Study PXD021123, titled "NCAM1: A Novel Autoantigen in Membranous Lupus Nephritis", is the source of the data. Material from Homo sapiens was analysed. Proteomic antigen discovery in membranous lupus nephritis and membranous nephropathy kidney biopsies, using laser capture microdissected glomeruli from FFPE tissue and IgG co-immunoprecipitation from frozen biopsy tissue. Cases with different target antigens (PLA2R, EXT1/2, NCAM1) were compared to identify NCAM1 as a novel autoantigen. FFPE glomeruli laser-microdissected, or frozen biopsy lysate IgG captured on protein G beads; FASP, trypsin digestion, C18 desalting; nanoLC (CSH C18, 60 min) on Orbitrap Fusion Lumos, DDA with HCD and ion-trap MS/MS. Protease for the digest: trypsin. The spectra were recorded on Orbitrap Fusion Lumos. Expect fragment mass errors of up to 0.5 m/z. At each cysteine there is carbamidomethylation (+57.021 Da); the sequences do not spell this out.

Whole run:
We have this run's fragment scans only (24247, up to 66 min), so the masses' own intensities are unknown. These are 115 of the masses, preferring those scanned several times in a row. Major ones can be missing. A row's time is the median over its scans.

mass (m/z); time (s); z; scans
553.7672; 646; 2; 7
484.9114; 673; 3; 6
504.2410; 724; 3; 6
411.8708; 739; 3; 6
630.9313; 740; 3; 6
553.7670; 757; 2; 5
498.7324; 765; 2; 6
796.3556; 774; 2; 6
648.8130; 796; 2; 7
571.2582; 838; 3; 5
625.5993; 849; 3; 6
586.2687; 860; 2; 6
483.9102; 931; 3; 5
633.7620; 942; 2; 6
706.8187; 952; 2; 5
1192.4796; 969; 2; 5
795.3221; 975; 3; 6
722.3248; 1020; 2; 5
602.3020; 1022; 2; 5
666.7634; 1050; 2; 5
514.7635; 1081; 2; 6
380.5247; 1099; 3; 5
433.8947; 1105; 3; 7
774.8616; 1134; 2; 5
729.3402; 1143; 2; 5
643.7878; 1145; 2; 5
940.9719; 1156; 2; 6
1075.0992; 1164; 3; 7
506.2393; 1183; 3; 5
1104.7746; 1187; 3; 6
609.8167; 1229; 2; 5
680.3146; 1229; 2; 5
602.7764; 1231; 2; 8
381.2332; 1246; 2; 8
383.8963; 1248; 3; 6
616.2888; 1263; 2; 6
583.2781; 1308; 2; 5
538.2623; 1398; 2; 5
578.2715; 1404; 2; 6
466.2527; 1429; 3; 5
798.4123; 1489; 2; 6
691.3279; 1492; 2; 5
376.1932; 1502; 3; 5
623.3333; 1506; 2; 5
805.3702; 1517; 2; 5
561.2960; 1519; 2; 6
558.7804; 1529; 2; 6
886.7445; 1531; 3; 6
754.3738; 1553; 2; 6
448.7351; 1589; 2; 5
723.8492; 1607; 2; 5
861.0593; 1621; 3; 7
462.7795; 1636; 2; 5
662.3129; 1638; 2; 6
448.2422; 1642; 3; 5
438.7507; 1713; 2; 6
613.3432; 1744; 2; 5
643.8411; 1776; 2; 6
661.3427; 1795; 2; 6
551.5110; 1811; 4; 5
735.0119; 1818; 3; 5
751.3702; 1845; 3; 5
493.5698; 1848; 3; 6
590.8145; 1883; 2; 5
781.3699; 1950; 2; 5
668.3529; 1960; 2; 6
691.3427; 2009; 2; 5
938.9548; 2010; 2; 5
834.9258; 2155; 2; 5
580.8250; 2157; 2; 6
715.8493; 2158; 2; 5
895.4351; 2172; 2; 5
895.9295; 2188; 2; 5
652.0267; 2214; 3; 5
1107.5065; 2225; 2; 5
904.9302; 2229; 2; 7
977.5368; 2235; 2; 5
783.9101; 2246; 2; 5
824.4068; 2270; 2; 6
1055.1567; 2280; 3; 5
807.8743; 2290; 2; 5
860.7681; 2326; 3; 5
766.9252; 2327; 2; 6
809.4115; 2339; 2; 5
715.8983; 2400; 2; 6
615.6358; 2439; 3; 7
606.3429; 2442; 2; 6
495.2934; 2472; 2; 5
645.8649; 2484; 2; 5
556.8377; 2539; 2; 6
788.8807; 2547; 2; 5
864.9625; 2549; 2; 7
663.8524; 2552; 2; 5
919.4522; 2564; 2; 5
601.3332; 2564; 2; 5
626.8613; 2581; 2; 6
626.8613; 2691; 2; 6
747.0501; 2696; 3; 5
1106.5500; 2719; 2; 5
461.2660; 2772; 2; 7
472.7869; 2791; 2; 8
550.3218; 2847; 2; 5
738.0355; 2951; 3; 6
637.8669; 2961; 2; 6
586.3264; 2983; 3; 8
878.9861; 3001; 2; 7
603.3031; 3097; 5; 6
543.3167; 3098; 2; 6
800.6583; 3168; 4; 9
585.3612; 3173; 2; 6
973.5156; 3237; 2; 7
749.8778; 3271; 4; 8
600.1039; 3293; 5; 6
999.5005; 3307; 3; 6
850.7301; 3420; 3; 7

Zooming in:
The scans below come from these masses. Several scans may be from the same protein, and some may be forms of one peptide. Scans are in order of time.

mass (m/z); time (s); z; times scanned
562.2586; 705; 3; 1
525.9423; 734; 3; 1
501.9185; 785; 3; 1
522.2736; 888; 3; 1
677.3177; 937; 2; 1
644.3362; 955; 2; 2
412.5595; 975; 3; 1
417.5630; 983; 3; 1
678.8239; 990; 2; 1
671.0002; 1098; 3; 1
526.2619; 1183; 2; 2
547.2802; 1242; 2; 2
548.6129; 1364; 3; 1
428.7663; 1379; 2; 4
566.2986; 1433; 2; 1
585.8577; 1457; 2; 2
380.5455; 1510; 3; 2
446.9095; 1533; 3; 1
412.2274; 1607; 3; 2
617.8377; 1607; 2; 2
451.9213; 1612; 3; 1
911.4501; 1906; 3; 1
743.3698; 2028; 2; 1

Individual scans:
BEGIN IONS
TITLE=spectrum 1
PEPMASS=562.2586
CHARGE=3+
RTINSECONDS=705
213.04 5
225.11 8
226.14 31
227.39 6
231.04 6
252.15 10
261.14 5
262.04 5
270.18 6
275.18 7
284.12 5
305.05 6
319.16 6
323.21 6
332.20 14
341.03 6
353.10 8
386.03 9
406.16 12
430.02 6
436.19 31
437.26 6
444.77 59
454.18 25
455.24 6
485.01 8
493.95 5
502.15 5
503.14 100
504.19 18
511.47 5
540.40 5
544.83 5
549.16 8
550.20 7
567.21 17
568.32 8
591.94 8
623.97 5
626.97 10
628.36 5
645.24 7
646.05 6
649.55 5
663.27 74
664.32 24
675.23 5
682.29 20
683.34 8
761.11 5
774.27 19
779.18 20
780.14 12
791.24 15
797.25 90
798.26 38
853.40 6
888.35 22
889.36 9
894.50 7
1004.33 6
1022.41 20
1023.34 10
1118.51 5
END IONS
Annotation: 503.14 y5 | 774.27 y8 | 504.19 y5 isotope | 567.21 b6 | 252.15 y5 2+ | 591.94 b12 2+ | 549.16 b6-H2O | 568.32 b6 isotope | 319.16 y3 | 1118.51 y11
Plausible peptides:
1. TPSPSPPCSSSPSPSGR: uncertain
From: Serine/threonine-protein kinase ULK1 (ULK1, O75385), if the peptide is right

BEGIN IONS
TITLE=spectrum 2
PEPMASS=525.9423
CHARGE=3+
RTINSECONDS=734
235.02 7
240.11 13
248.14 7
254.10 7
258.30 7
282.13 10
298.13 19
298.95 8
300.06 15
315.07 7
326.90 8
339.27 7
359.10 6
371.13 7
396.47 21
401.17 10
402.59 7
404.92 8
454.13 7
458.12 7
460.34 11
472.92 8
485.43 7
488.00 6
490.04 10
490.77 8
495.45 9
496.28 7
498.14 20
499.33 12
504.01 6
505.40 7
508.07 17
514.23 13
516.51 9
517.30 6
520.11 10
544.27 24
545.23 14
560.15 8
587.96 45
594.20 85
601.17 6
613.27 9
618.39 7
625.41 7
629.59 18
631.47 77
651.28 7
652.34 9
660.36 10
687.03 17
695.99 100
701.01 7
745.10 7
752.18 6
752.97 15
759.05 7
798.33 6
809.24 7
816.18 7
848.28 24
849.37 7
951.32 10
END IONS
Annotation: 695.99 y13 2+ | 631.47 y12 2+ | 587.96 y11 2+ | 544.27 y10 2+ | 848.28 y8 | 498.14 y4 | 298.13 y5 2+ or b3-NH3 | 752.97 y14 2+ | 520.11 precursor-H2O 3+ | 401.17 y3 | 652.34 y6 | 849.37 y8 isotope | 315.07 b3
Plausible peptides:
1. ANESSPK[Methyl]PVGPPPER: probable
From: Allograft inflammatory factor 1-like (AIF1L, Q9BQI0)

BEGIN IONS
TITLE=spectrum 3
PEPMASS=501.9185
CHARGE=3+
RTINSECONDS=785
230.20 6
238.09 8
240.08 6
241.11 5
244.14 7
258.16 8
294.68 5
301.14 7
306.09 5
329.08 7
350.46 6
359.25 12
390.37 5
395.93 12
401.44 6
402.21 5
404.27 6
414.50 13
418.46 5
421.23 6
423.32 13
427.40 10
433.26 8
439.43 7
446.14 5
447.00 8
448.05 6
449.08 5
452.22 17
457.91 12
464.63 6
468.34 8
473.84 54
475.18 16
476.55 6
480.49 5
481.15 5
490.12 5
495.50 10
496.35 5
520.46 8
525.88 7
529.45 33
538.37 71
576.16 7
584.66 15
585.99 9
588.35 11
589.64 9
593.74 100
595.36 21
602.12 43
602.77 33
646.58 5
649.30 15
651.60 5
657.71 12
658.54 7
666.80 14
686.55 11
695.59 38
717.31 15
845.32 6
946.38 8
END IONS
Annotation: 538.37 y9 2+ | 473.84 y8 2+ | 602.12 y10 2+ | 695.59 y12 2+ | 475.18 y4 | 717.31 y6 | 666.80 y11 2+ | 423.32 y7 2+ | 359.25 y6 2+ or y9 3+ | 657.71 y11-H2O 2+ | 588.35 y5 | 238.09 y4 2+ | 946.38 y8 | 301.14 b4 | 404.27 y3 | 845.32 y7
Plausible peptides:
1. GGGEQETQELASK[Methyl]R: probable
From: Transcriptional regulator protein Pur-beta (PURB, Q96QR8)

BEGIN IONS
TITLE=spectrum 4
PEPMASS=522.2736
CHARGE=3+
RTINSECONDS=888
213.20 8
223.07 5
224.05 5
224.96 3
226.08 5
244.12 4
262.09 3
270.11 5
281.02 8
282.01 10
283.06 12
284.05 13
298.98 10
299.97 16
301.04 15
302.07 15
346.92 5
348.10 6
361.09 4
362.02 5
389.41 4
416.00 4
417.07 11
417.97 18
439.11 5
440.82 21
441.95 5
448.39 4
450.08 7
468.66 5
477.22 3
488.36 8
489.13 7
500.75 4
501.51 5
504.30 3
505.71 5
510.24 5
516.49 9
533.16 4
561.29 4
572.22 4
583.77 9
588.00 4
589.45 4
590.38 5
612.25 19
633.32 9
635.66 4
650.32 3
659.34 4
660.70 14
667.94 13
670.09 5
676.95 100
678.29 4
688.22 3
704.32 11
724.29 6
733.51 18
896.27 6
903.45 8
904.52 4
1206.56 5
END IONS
Annotation: 676.95 y12 2+ | 733.51 y13 2+ | 299.97 b3 | 667.94 y12-H2O 2+ | 283.06 y5 2+ or b3-NH3 | 282.01 b3-H2O | 633.32 y11 2+ | 516.49 precursor-H2O 3+ | 213.20 b2 | 468.66 y8 2+ | 533.16 y9 2+ | 244.12 y2-H2O | 500.75 b9 2+ | 262.09 y2
Plausible peptides:
1. VISSIEQK[Methyl]TDTSDK: uncertain
2. VISSIEQKTD[Methyl]TSDK: outside chance
Localization is not certain.
From: 14-3-3 protein theta (YWHAQ, P27348)

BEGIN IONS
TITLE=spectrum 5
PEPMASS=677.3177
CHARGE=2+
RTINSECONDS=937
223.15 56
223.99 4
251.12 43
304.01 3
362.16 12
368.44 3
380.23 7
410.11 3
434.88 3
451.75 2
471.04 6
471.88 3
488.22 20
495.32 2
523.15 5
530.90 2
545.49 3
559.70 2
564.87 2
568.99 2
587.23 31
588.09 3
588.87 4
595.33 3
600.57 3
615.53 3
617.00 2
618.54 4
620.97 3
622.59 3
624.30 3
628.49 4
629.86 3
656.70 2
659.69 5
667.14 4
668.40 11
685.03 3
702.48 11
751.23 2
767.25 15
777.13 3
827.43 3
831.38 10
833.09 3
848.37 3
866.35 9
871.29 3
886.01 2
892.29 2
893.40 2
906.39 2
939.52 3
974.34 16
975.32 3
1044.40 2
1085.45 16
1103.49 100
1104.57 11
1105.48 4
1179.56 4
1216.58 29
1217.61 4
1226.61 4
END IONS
Annotation: none made
Plausible peptides: not identified

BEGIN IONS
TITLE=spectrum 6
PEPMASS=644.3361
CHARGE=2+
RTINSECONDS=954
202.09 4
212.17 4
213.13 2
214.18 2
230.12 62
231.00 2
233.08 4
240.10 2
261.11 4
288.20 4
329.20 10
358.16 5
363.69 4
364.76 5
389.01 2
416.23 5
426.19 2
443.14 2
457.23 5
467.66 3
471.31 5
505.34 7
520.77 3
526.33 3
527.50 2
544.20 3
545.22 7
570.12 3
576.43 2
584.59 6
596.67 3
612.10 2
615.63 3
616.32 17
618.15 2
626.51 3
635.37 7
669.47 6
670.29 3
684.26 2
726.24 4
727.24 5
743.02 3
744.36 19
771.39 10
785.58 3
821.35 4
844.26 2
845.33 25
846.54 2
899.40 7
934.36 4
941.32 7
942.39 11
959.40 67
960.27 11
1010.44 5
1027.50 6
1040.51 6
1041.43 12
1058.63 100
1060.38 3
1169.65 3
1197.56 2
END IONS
Annotation: 1058.63 y10 | 959.40 y9 | 230.12 b2 | 845.33 y7 | 942.39 y9-NH3 | 960.27 y9 isotope | 329.20 b3 | 635.37 precursor-H2O 2+ | 1027.50 b10 | 1040.51 y10-H2O | 1010.44 b10-NH3 | 358.16 a4 | 212.17 b2-H2O | 202.09 a2 | 261.11 y2 | 544.20 a6 | 443.14 b5 | 426.19 b5-NH3
Plausible peptides:
1. NDVGGQ[Deamidated]RSLVNK: uncertain
From: Semaphorin-3B (SEMA3B, Q13214), if the peptide is right

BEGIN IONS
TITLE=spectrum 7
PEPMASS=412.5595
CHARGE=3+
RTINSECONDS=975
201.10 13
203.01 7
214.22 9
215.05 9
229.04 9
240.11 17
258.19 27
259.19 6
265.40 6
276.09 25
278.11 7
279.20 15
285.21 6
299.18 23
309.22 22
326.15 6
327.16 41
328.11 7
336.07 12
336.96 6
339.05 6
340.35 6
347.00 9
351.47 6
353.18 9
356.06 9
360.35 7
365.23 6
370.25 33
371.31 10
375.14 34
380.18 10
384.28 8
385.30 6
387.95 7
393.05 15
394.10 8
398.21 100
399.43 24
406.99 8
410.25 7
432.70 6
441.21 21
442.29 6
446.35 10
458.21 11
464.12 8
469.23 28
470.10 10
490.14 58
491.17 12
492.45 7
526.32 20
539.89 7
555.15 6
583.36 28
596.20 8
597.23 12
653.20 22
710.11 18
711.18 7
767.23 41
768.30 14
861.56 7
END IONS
Annotation: 398.21 b4 | 490.14 y4 | 327.16 b3 | 767.23 y7 | 375.14 y3 | 370.25 a4 | 583.36 b7 | 469.23 b5 | 276.09 y2 | 299.18 a3 | 309.22 b3-H2O | 653.20 y5 | 441.21 a5 | 526.32 b6 | 710.11 y6 | 768.30 y7 isotope | 491.17 y4 isotope | 470.10 b5 isotope | 380.18 b4-H2O | 356.06 y6 2+ | 214.22 b2 | 384.28 y7 2+ | 711.18 y6 isotope
Plausible peptides:
1. K[Methyl]ALAAGGYDVEK: probable
From: Histone H1.5 (H1-5, P16401)

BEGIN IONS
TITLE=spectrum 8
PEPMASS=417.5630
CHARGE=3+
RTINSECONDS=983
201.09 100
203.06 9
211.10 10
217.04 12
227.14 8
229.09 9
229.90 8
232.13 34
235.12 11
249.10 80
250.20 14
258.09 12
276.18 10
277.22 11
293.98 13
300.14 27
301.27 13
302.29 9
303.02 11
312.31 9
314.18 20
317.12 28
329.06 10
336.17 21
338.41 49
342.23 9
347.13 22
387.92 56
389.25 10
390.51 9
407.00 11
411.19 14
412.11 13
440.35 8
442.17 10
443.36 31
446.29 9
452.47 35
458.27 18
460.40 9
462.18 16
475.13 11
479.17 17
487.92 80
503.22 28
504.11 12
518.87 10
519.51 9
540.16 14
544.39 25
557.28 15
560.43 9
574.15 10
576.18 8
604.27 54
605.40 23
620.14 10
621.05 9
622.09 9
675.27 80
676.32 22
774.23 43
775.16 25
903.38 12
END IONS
Annotation: 249.10 a2 | 487.92 y9 2+ | 675.27 y6 | 387.92 y7 2+ | 604.27 y5 | 338.41 y6 2+ | 774.23 y7 | 452.47 y8 2+ | 503.22 y4 | 317.12 y2 | 300.14 y2-NH3 | 544.39 y10 2+ | 775.16 y7 isotope | 605.40 y5 isotope | 676.32 y6 isotope | 903.38 y8 | 504.11 y4 isotope | 446.29 y3 | 576.18 b5
Plausible peptides:
1. YLAEVATGEK[Methyl]R: probable
From: 14-3-3 protein gamma (YWHAG, P61981)

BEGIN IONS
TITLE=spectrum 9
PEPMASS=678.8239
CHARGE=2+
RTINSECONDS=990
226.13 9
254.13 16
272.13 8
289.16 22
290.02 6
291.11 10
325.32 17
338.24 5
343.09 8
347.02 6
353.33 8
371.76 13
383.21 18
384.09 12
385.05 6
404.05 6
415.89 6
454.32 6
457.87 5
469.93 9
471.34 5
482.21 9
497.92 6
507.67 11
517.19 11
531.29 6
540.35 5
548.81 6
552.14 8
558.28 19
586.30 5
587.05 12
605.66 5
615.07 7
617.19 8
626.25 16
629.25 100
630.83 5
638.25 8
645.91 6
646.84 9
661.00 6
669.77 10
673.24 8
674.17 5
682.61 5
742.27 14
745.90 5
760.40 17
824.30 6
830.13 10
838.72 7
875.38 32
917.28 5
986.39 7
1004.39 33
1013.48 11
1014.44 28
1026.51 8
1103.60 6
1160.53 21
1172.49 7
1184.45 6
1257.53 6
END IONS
Annotation: 629.25 y12 2+ | 1004.39 y9 | 875.38 y8 | 1160.53 y11 | 558.28 y5 | 760.40 y7 | 254.13 b3 | 742.27 y7-H2O | 371.76 y7-H2O 2+ | 669.77 precursor-H2O 2+ | 482.21 b5 | 226.13 a3 | 552.14 y10 2+ | 673.24 y6 | 353.33 b4 | 986.39 y9-H2O | 1257.53 y12 | 1103.60 y10 | 471.34 y4 | 540.35 y5-H2O
Plausible peptides:
1. VPGVEN[Deamidated]SDSPAQR: secure
From: Protein phosphatase 1 regulatory subunit 12C (PPP1R12C, Q9BZL4)

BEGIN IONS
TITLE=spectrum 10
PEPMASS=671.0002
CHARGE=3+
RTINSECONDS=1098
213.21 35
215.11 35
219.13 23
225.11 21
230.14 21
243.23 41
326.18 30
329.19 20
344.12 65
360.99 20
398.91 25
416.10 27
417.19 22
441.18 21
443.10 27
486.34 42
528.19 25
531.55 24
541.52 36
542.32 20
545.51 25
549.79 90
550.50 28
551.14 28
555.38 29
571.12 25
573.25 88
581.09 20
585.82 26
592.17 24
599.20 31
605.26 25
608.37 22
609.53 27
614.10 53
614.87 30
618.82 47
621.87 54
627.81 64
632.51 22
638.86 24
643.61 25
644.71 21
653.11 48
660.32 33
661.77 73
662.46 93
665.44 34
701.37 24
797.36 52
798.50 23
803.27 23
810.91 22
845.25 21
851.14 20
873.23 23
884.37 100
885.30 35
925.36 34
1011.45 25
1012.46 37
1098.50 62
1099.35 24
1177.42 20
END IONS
Annotation: 573.25 y7 | 344.12 b5 | 627.81 y16 2+ | 486.34 b7 | 599.20 b8 | 551.14 y14 2+ | 701.37 y9 | 845.25 y11 | 230.14 b3
Plausible peptides:
1. AASGGAALASPGPGTGSGAPAGSGGK: probable
From: Ras-interacting protein 1 (RASIP1, Q5U651)

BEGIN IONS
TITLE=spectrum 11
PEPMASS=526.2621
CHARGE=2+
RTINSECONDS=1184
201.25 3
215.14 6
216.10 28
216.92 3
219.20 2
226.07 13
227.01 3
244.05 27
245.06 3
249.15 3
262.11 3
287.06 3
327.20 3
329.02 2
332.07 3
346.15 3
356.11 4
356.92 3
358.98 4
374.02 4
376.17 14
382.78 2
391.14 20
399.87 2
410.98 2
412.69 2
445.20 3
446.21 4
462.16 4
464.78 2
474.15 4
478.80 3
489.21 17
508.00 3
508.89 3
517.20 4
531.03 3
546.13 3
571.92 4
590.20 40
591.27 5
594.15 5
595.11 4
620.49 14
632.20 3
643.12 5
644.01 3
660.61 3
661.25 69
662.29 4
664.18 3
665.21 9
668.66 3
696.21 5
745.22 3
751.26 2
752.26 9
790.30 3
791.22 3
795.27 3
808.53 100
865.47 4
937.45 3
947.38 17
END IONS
Annotation: 808.53 b8 | 661.25 y8 | 590.20 y7 | 244.05 y3 | 391.14 b3 | 489.21 y6 | 376.17 b7 2+ | 226.07 y3-H2O | 591.27 y7 isotope | 662.29 y8 isotope | 462.16 b4 | 287.06 b2-NH3 | 790.30 b8-H2O | 445.20 b4-NH3 | 664.18 b6 | 546.13 b5-NH3 | 751.26 b7
Plausible peptides:
1. FRSATTSGAPG: probable
From: Ral GTPase-activating protein subunit alpha-2 (RALGAPA2, Q2PPJ7)

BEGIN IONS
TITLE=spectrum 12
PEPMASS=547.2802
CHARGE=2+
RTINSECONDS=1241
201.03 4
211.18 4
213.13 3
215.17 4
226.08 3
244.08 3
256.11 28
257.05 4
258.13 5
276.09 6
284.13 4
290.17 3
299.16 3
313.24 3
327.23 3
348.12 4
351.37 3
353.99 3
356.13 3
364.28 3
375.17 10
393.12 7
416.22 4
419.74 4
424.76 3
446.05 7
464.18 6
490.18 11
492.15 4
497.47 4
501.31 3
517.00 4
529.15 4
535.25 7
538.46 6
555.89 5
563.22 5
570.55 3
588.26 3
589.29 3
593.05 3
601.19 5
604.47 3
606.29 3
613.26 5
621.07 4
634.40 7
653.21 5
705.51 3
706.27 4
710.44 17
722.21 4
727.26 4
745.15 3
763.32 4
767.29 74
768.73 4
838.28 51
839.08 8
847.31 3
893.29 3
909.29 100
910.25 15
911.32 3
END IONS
Relative to scan 7, this peptide measures about 142.11 Da lighter. Shared peaks include scan 7's y2, y3, y4, y5, y6 and y7. Moved by the same mass: scan 7's b4 to 256.11 (b3 here).
Annotation: 909.29 y9 | 767.29 y7 | 838.28 y8 | 256.11 b3 | 710.44 y6 | 910.25 y9 isotope | 490.18 y4 | 375.17 y3 | 839.08 y8 isotope | 276.09 y2 | 258.13 y2-H2O | 653.21 y5 | 299.16 a4
Plausible peptides:
1. ALAAGGYDVEK: secure
From: Histone H1.5 (H1-5, P16401)

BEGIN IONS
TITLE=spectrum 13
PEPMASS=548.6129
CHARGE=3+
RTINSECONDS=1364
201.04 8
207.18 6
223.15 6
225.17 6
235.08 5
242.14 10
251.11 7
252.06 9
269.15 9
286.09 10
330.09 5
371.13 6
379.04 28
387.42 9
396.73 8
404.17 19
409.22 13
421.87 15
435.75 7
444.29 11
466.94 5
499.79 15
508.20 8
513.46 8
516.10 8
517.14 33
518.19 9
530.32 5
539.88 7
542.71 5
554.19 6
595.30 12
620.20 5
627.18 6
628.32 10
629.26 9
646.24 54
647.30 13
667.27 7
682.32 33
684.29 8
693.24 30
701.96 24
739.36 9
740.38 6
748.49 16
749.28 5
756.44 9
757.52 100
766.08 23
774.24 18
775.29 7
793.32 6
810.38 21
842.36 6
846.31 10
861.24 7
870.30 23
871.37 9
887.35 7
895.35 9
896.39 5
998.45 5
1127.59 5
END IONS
Annotation: none made
Plausible peptides: unidentified

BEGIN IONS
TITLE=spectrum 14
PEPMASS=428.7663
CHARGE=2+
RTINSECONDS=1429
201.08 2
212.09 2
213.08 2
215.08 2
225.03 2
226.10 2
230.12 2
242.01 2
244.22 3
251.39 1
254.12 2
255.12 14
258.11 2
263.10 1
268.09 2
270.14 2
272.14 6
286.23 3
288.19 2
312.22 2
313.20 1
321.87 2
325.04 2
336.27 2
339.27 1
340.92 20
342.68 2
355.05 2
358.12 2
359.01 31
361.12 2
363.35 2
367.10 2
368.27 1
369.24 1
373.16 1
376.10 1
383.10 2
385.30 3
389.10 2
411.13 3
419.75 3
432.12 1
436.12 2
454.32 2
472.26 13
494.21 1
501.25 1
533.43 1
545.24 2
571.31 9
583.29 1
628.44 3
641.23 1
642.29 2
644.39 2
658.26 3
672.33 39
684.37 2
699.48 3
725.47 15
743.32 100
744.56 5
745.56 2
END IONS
Annotation: 255.12 y2-NH3 | 472.26 y4 or b5 | 272.14 y2 | 286.23 a3 | 419.75 precursor-H2O 2+ | 254.12 y2-H2O | 201.08 b2
Plausible peptides:
1. VTIASLPR: uncertain
2. EAALIALR: outside chance
The fragments do not clearly separate these candidates.
From: Inositol 1,4,5-triphosphate receptor associated 2 (IRAG2, Q12912), if the peptide is right

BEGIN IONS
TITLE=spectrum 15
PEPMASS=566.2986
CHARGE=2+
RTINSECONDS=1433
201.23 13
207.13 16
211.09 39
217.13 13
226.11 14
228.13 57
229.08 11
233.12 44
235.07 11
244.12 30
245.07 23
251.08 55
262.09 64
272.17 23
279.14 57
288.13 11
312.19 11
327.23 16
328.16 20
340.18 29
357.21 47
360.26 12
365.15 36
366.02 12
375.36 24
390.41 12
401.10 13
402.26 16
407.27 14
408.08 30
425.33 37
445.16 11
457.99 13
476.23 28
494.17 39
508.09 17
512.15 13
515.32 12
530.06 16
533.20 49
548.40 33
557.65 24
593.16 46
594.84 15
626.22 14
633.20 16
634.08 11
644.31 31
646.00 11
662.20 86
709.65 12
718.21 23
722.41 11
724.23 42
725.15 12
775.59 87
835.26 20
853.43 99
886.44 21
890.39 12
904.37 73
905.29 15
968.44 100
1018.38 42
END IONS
Annotation: 968.44 b9-NH3 | 853.43 b8-NH3 | 662.20 y6 | 904.37 y8 | 262.09 y2 | 228.13 b2 | 533.20 y5 | 357.21 b3 or y3-H2O | 1018.38 y9 | 211.09 b2-NH3 | 244.12 y2-H2O | 340.18 b3-NH3 | 476.23 y4 | 886.44 y8-H2O | 905.29 y8 isotope
Plausible peptides:
1. LNEIEGTLN[Deamidated]K: secure
From: Laminin subunit gamma-1 (LAMC1, P11047)

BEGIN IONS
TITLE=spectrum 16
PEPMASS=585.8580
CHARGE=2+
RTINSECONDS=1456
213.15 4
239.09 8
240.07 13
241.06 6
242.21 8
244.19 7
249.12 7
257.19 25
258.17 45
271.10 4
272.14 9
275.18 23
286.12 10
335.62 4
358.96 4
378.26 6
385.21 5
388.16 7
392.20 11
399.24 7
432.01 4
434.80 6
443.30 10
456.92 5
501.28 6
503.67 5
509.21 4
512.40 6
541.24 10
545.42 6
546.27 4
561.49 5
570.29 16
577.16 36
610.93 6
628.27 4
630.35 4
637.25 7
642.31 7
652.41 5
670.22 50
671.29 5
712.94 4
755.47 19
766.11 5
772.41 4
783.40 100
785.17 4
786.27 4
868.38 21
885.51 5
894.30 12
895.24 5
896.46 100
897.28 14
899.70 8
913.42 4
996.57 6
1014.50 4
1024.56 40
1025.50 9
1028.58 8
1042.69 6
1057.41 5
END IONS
Annotation: 896.46 b8 | 783.40 b7 | 670.22 b6 | 258.17 b2 | 1024.56 b9 | 577.16 precursor-H2O 2+ | 257.19 y2-H2O | 275.18 y2 | 897.28 b8 isotope | 240.07 b2-H2O | 541.24 b5 | 1025.50 b9 isotope | 388.16 y3 | 642.31 a6 | 996.57 a9 | 501.28 y4 | 671.29 b6 isotope | 630.35 y5
Plausible peptides:
1. EQGLIEILKK: probable
From: Programmed cell death protein 5 (PDCD5, O14737)

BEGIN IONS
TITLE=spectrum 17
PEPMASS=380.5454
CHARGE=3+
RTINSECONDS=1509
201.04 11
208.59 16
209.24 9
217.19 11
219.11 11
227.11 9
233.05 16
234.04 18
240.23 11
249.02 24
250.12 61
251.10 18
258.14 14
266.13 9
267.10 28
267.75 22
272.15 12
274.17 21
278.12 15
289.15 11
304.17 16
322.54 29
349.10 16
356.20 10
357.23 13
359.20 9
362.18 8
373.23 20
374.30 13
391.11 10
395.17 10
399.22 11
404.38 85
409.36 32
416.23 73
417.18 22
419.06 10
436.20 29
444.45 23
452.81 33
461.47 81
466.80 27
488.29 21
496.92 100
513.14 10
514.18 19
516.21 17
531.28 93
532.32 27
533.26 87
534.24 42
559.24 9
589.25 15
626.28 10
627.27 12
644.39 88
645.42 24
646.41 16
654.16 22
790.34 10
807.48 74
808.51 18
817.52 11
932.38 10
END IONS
Annotation: 496.92 y8 2+ | 531.28 y4 | 644.39 y5 | 404.38 y6 2+ | 461.47 y7 2+ | 807.48 y6 | 416.23 y3 | 532.32 y4 isotope | 645.42 y5 isotope | 417.18 y3 isotope | 274.17 y2 | 808.51 y6 isotope | 399.22 y3-NH3 | 219.11 b2 | 201.04 b2-H2O | 266.13 y4 2+
Plausible peptides:
1. FANYIDK[Methyl]VR: probable
From: Vimentin (VIM, P08670)

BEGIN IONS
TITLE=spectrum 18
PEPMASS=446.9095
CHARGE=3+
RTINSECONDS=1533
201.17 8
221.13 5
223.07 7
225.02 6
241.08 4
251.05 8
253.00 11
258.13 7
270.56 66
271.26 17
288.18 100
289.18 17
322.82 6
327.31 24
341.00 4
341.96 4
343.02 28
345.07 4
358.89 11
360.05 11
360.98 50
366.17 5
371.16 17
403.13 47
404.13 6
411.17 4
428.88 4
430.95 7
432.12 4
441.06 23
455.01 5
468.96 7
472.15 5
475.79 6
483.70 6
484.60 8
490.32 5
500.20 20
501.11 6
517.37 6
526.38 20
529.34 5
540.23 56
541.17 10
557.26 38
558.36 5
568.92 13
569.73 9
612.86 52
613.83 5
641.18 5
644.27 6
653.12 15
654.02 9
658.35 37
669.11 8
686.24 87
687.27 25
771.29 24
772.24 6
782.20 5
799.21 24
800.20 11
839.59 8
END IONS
Annotation: 288.18 y2 | 686.24 b6 | 540.23 y4 | 403.13 y3 | 557.26 b5 | 687.27 b6 isotope | 799.21 b7 | 327.31 y5 2+ | 441.06 precursor-H2O 3+ | 500.20 b4 | 526.38 b9 2+ | 371.16 b3 | 800.20 b7 isotope | 484.60 y8 2+ | 258.13 b2 | 501.11 b4 isotope | 404.13 y3 isotope | 558.36 b5 isotope | 241.08 b2-NH3
Plausible peptides:
1. RTLEGELHDLR: secure
From: Prelamin-A/C (LMNA, P02545)

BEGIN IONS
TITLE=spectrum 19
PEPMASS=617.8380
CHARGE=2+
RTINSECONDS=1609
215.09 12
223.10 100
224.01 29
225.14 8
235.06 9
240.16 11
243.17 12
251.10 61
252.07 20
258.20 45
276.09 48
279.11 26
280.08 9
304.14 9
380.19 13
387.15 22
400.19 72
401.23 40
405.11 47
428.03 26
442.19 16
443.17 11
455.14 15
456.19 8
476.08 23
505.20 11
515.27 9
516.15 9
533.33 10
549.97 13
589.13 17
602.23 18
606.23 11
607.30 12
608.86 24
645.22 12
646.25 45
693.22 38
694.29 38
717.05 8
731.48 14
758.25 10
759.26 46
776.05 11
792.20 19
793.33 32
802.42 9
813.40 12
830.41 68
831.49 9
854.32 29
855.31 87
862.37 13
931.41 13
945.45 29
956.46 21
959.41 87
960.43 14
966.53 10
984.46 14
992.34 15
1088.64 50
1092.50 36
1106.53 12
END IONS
Annotation: 959.41 y8 | 830.41 y7 | 1088.64 b9 | 276.09 b2 | 405.11 b3 | 646.25 b5 | 608.86 precursor-H2O 2+ | 387.15 b3-H2O | 589.13 y5 | 960.43 y8 isotope | 1106.53 y9 | 813.40 y7-NH3 | 505.20 a4 | 533.33 b4 | 516.15 b4-NH3 | 515.27 b4-H2O | 831.49 y7 isotope
Plausible peptides:
1. QFEKIAEELK: secure
From: Synaptonemal complex protein 1 (SYCP1, Q15431)

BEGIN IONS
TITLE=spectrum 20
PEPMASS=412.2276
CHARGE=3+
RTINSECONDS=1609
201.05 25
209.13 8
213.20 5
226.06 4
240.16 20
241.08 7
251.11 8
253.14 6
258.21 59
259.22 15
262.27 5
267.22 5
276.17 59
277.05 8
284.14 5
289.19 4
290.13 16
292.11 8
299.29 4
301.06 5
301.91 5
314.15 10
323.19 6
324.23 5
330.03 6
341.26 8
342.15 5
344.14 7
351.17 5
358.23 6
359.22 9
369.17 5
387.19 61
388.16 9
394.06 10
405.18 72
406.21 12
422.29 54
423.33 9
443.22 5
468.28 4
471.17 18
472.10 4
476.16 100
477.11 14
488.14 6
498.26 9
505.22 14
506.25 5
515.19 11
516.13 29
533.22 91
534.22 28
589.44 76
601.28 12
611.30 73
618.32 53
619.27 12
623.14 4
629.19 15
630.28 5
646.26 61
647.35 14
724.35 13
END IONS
The same neutral mass as scan 19, in a different charge state and at about the same time. The peaks in common include scan 19's b2, b3, b4, b5 and y5.
Annotation: 533.22 b4 | 589.44 y5 | 405.18 b3 | 646.26 b5 | 387.19 b3-H2O | 276.17 b2 | 534.22 b4 isotope | 647.35 b5 isotope | 406.21 b3 isotope | 515.19 b4-H2O | 359.22 b6 2+
Plausible peptides:
1. QFEKIAEELK: probable
From: Synaptonemal complex protein 1 (SYCP1, Q15431)

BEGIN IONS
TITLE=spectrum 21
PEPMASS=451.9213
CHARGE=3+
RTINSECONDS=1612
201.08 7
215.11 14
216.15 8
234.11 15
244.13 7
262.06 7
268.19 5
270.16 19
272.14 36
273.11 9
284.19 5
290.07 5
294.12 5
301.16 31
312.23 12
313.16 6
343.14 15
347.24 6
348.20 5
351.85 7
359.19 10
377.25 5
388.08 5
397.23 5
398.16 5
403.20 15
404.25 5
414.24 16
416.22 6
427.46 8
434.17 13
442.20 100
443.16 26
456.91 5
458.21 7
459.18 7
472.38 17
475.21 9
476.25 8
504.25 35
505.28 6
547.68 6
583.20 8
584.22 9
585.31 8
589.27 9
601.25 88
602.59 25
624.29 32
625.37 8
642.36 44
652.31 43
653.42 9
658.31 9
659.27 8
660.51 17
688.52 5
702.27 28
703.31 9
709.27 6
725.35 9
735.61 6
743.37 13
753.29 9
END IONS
Annotation: 442.20 b4 | 601.25 y5 | 642.36 y11 2+ | 301.16 y5 2+ | 443.16 b4 isotope | 270.16 y2-H2O or b5 2+ | 414.24 a4 | 434.17 b8 2+ | 753.29 b7 | 456.91 y8 2+ | 377.25 b7 2+
Plausible peptides:
1. AQQNPTLLAELR: favoured
From: Dystrobrevin alpha (DTNA, Q9Y4J8) (or a close relative), if the peptide is right

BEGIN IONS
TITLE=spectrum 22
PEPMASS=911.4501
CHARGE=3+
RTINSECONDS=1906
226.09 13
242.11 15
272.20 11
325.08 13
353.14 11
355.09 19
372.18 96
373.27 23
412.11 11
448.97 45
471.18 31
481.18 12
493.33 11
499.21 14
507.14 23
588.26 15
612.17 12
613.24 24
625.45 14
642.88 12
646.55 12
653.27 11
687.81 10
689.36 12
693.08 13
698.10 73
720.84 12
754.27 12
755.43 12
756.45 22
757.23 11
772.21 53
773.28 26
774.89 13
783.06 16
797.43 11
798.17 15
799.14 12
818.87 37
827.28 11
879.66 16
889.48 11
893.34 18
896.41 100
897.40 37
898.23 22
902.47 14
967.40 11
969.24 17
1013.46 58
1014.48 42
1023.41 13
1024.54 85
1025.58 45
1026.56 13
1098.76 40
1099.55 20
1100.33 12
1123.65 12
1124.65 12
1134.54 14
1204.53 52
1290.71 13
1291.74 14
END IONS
Annotation: 1204.53 y25 2+ | 818.87 y17 2+ | 783.06 y16 2+ | 325.08 b3 | 754.27 y15 2+
Plausible peptides:
1. APRGDVTAEEAAGASPAKANGQENGHVK: probable
From: MARCKS-related protein (MARCKSL1, P49006)

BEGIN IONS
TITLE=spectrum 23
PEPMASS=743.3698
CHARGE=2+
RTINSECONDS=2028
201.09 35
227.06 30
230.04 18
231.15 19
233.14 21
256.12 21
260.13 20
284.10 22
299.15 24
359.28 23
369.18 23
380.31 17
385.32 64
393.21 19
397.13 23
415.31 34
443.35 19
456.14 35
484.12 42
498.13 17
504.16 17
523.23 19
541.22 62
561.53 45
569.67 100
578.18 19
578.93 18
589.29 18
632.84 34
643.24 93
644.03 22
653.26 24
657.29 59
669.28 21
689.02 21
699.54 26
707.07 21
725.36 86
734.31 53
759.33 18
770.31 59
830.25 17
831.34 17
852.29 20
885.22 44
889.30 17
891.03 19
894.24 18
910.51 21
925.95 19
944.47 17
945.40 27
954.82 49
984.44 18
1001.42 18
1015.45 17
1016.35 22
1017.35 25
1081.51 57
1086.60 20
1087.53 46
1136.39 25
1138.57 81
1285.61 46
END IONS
Annotation: 569.67 y10 2+ | 643.24 y11 2+ | 1138.57 y10 | 541.22 y9 2+ | 770.31 y6 | 1081.51 y9 | 734.31 precursor-H2O 2+ | 1285.61 y11 | 885.22 y7 | 201.09 b2 | 443.35 y7 2+ | 984.44 y8 | 504.16 y4
Plausible peptides:
1. SLFGPVDHEELSR: secure
From: Cyclin-dependent kinase inhibitor 1C (CDKN1C, P49918)

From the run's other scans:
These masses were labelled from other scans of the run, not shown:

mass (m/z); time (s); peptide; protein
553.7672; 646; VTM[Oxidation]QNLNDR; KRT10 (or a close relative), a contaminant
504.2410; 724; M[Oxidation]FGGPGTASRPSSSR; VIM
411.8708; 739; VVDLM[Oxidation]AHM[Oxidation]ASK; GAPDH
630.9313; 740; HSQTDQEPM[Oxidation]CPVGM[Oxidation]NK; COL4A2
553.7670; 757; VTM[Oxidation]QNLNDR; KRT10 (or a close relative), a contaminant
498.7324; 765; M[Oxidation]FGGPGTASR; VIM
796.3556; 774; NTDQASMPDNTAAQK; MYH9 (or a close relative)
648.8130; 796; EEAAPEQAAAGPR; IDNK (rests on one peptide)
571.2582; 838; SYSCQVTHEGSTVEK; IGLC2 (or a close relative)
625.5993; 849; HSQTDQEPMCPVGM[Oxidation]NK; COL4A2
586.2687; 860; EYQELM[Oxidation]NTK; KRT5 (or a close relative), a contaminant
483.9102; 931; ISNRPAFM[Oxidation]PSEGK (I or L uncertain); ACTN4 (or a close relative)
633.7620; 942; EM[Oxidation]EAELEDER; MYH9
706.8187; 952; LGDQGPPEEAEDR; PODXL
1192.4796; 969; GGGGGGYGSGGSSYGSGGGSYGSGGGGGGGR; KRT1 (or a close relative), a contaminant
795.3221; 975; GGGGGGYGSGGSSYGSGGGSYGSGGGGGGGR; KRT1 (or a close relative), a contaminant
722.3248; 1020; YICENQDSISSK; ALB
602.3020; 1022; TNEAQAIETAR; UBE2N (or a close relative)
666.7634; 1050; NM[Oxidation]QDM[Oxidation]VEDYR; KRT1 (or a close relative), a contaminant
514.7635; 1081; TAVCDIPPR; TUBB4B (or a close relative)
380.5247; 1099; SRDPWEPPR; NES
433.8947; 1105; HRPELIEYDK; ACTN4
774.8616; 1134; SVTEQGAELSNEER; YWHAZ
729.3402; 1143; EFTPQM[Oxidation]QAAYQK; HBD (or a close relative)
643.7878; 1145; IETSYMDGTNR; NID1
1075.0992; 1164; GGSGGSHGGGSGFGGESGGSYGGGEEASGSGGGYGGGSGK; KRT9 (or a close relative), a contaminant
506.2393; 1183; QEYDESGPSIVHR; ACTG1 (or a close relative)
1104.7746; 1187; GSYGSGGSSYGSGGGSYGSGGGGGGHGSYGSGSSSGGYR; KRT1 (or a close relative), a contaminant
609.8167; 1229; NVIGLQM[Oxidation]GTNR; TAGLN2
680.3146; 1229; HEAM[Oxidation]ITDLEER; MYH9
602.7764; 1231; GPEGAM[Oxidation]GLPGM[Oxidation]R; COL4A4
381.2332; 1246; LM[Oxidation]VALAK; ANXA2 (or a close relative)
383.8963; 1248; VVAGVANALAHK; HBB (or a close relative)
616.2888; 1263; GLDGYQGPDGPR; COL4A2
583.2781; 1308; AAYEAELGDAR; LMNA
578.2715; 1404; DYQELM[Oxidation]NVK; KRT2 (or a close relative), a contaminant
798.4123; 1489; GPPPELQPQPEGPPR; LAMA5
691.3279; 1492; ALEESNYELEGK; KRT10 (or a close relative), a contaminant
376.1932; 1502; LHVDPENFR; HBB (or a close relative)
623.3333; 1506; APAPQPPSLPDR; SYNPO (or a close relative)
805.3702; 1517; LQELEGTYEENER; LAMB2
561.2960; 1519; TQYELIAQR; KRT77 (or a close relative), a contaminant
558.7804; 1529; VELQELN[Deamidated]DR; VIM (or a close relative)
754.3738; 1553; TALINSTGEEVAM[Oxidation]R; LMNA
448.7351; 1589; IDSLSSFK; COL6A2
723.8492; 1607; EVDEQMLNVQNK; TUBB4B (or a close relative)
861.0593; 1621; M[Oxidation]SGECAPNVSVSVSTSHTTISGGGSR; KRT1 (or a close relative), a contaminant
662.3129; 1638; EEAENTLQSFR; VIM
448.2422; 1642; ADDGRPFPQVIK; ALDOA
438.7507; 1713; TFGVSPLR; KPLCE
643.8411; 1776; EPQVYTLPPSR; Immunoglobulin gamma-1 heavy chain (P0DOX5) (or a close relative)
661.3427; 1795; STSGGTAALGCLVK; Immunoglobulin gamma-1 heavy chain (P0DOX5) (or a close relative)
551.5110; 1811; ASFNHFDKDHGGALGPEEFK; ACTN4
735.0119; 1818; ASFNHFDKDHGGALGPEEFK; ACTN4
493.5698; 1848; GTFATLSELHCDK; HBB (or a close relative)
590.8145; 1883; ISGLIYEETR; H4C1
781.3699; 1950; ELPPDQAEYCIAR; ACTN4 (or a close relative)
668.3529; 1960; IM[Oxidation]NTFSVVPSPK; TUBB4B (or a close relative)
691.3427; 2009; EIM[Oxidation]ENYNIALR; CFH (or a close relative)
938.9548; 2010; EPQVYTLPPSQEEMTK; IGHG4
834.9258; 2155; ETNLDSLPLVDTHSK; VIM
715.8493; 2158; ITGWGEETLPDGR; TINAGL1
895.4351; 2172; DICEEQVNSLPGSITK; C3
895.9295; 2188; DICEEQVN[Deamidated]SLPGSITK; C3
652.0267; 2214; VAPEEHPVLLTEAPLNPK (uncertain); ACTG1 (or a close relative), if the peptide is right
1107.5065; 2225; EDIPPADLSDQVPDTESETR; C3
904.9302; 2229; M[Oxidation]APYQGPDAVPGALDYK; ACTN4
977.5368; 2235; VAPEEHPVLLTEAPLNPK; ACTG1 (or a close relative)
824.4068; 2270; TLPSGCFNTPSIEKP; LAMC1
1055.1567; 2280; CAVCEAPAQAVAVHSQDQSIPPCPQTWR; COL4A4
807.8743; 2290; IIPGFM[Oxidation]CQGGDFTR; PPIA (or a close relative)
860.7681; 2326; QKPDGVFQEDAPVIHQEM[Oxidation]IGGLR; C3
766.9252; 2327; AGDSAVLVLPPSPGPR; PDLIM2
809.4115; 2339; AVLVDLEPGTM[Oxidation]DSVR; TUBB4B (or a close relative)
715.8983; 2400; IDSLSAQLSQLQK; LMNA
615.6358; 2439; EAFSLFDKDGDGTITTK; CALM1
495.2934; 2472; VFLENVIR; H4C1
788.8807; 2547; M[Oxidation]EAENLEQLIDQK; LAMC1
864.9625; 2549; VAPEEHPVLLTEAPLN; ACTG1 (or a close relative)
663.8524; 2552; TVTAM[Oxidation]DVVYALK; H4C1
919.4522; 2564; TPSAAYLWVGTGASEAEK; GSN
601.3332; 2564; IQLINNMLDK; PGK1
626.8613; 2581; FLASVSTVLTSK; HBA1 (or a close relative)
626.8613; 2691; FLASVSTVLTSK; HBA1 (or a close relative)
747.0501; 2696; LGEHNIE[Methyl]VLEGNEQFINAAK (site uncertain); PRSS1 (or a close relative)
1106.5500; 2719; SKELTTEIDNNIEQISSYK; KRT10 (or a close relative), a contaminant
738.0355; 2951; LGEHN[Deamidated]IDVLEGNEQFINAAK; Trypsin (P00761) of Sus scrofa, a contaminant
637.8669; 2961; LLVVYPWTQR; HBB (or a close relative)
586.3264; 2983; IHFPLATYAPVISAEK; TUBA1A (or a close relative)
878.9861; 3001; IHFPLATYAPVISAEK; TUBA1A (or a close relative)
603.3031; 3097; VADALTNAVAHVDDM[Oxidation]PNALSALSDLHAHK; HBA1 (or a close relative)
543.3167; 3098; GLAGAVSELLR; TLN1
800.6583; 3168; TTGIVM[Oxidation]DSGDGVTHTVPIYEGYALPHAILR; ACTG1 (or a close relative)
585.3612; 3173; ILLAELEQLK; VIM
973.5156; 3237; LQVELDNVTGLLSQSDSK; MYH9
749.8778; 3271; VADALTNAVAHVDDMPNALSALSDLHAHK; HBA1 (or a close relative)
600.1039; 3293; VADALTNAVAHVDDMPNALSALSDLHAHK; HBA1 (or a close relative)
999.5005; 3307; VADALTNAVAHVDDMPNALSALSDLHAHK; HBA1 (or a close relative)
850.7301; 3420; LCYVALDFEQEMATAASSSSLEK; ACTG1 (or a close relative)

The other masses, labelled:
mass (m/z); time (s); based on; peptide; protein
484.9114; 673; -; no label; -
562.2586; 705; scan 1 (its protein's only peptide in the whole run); TPSPSPPCSSSPSPSGR (uncertain); ULK1, if the peptide is right (rests on one peptide)
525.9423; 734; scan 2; ANESSPK[Methyl]PVGPPPER; AIF1L
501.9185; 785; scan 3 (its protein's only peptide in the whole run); GGGEQETQELASK[Methyl]R; PURB (rests on one peptide)
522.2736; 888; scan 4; VISSIEQK[Methyl]TDTSDK (site uncertain); YWHAQ
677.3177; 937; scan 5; no label; -
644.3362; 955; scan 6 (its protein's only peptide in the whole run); NDVGGQ[Deamidated]RSLVNK (only a guess); SEMA3B, if the peptide is right (rests on one peptide)
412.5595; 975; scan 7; K[Methyl]ALAAGGYDVEK; H1-5
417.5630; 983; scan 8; YLAEVATGEK[Methyl]R; YWHAG
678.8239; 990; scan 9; VPGVEN[Deamidated]SDSPAQR; PPP1R12C
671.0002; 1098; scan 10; AASGGAALASPGPGTGSGAPAGSGGK; RASIP1
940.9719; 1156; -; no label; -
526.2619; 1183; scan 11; FRSATTSGAPG; RALGAPA2
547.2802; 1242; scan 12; ALAAGGYDVEK; H1-5
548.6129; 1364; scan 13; no label; -
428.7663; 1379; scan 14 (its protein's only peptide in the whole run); VTIASLPR (only a guess); IRAG2, if the peptide is right (rests on one peptide)
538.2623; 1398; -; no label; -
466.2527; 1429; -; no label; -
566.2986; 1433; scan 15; LNEIEGTLN[Deamidated]K; LAMC1
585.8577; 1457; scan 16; EQGLIEILKK; PDCD5
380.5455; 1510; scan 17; FANYIDK[Methyl]VR; VIM
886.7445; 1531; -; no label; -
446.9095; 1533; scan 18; RTLEGELHDLR; LMNA
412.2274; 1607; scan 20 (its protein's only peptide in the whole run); QFEKIAEELK; SYCP1 (rests on one peptide)
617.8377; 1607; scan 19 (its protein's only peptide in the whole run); QFEKIAEELK; SYCP1 (rests on one peptide)
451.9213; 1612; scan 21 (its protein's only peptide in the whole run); AQQNPTLLAELR (uncertain); DTNA (or a close relative), if the peptide is right (rests on one peptide)
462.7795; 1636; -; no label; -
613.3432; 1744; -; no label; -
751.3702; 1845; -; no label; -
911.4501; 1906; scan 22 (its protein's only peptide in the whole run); APRGDVTAEEAAGASPAKANGQENGHVK; MARCKSL1 (rests on one peptide)
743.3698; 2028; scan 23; SLFGPVDHEELSR; CDKN1C
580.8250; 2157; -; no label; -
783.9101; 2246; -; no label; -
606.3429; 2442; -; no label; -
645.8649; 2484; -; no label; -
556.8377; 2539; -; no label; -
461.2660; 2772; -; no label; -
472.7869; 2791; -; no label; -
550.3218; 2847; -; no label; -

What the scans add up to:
- Scans 7 and 12: 2 peptides of Histone H1.5 (H1-5, P16401). These scans cover residues 67-78 of its 226 residues.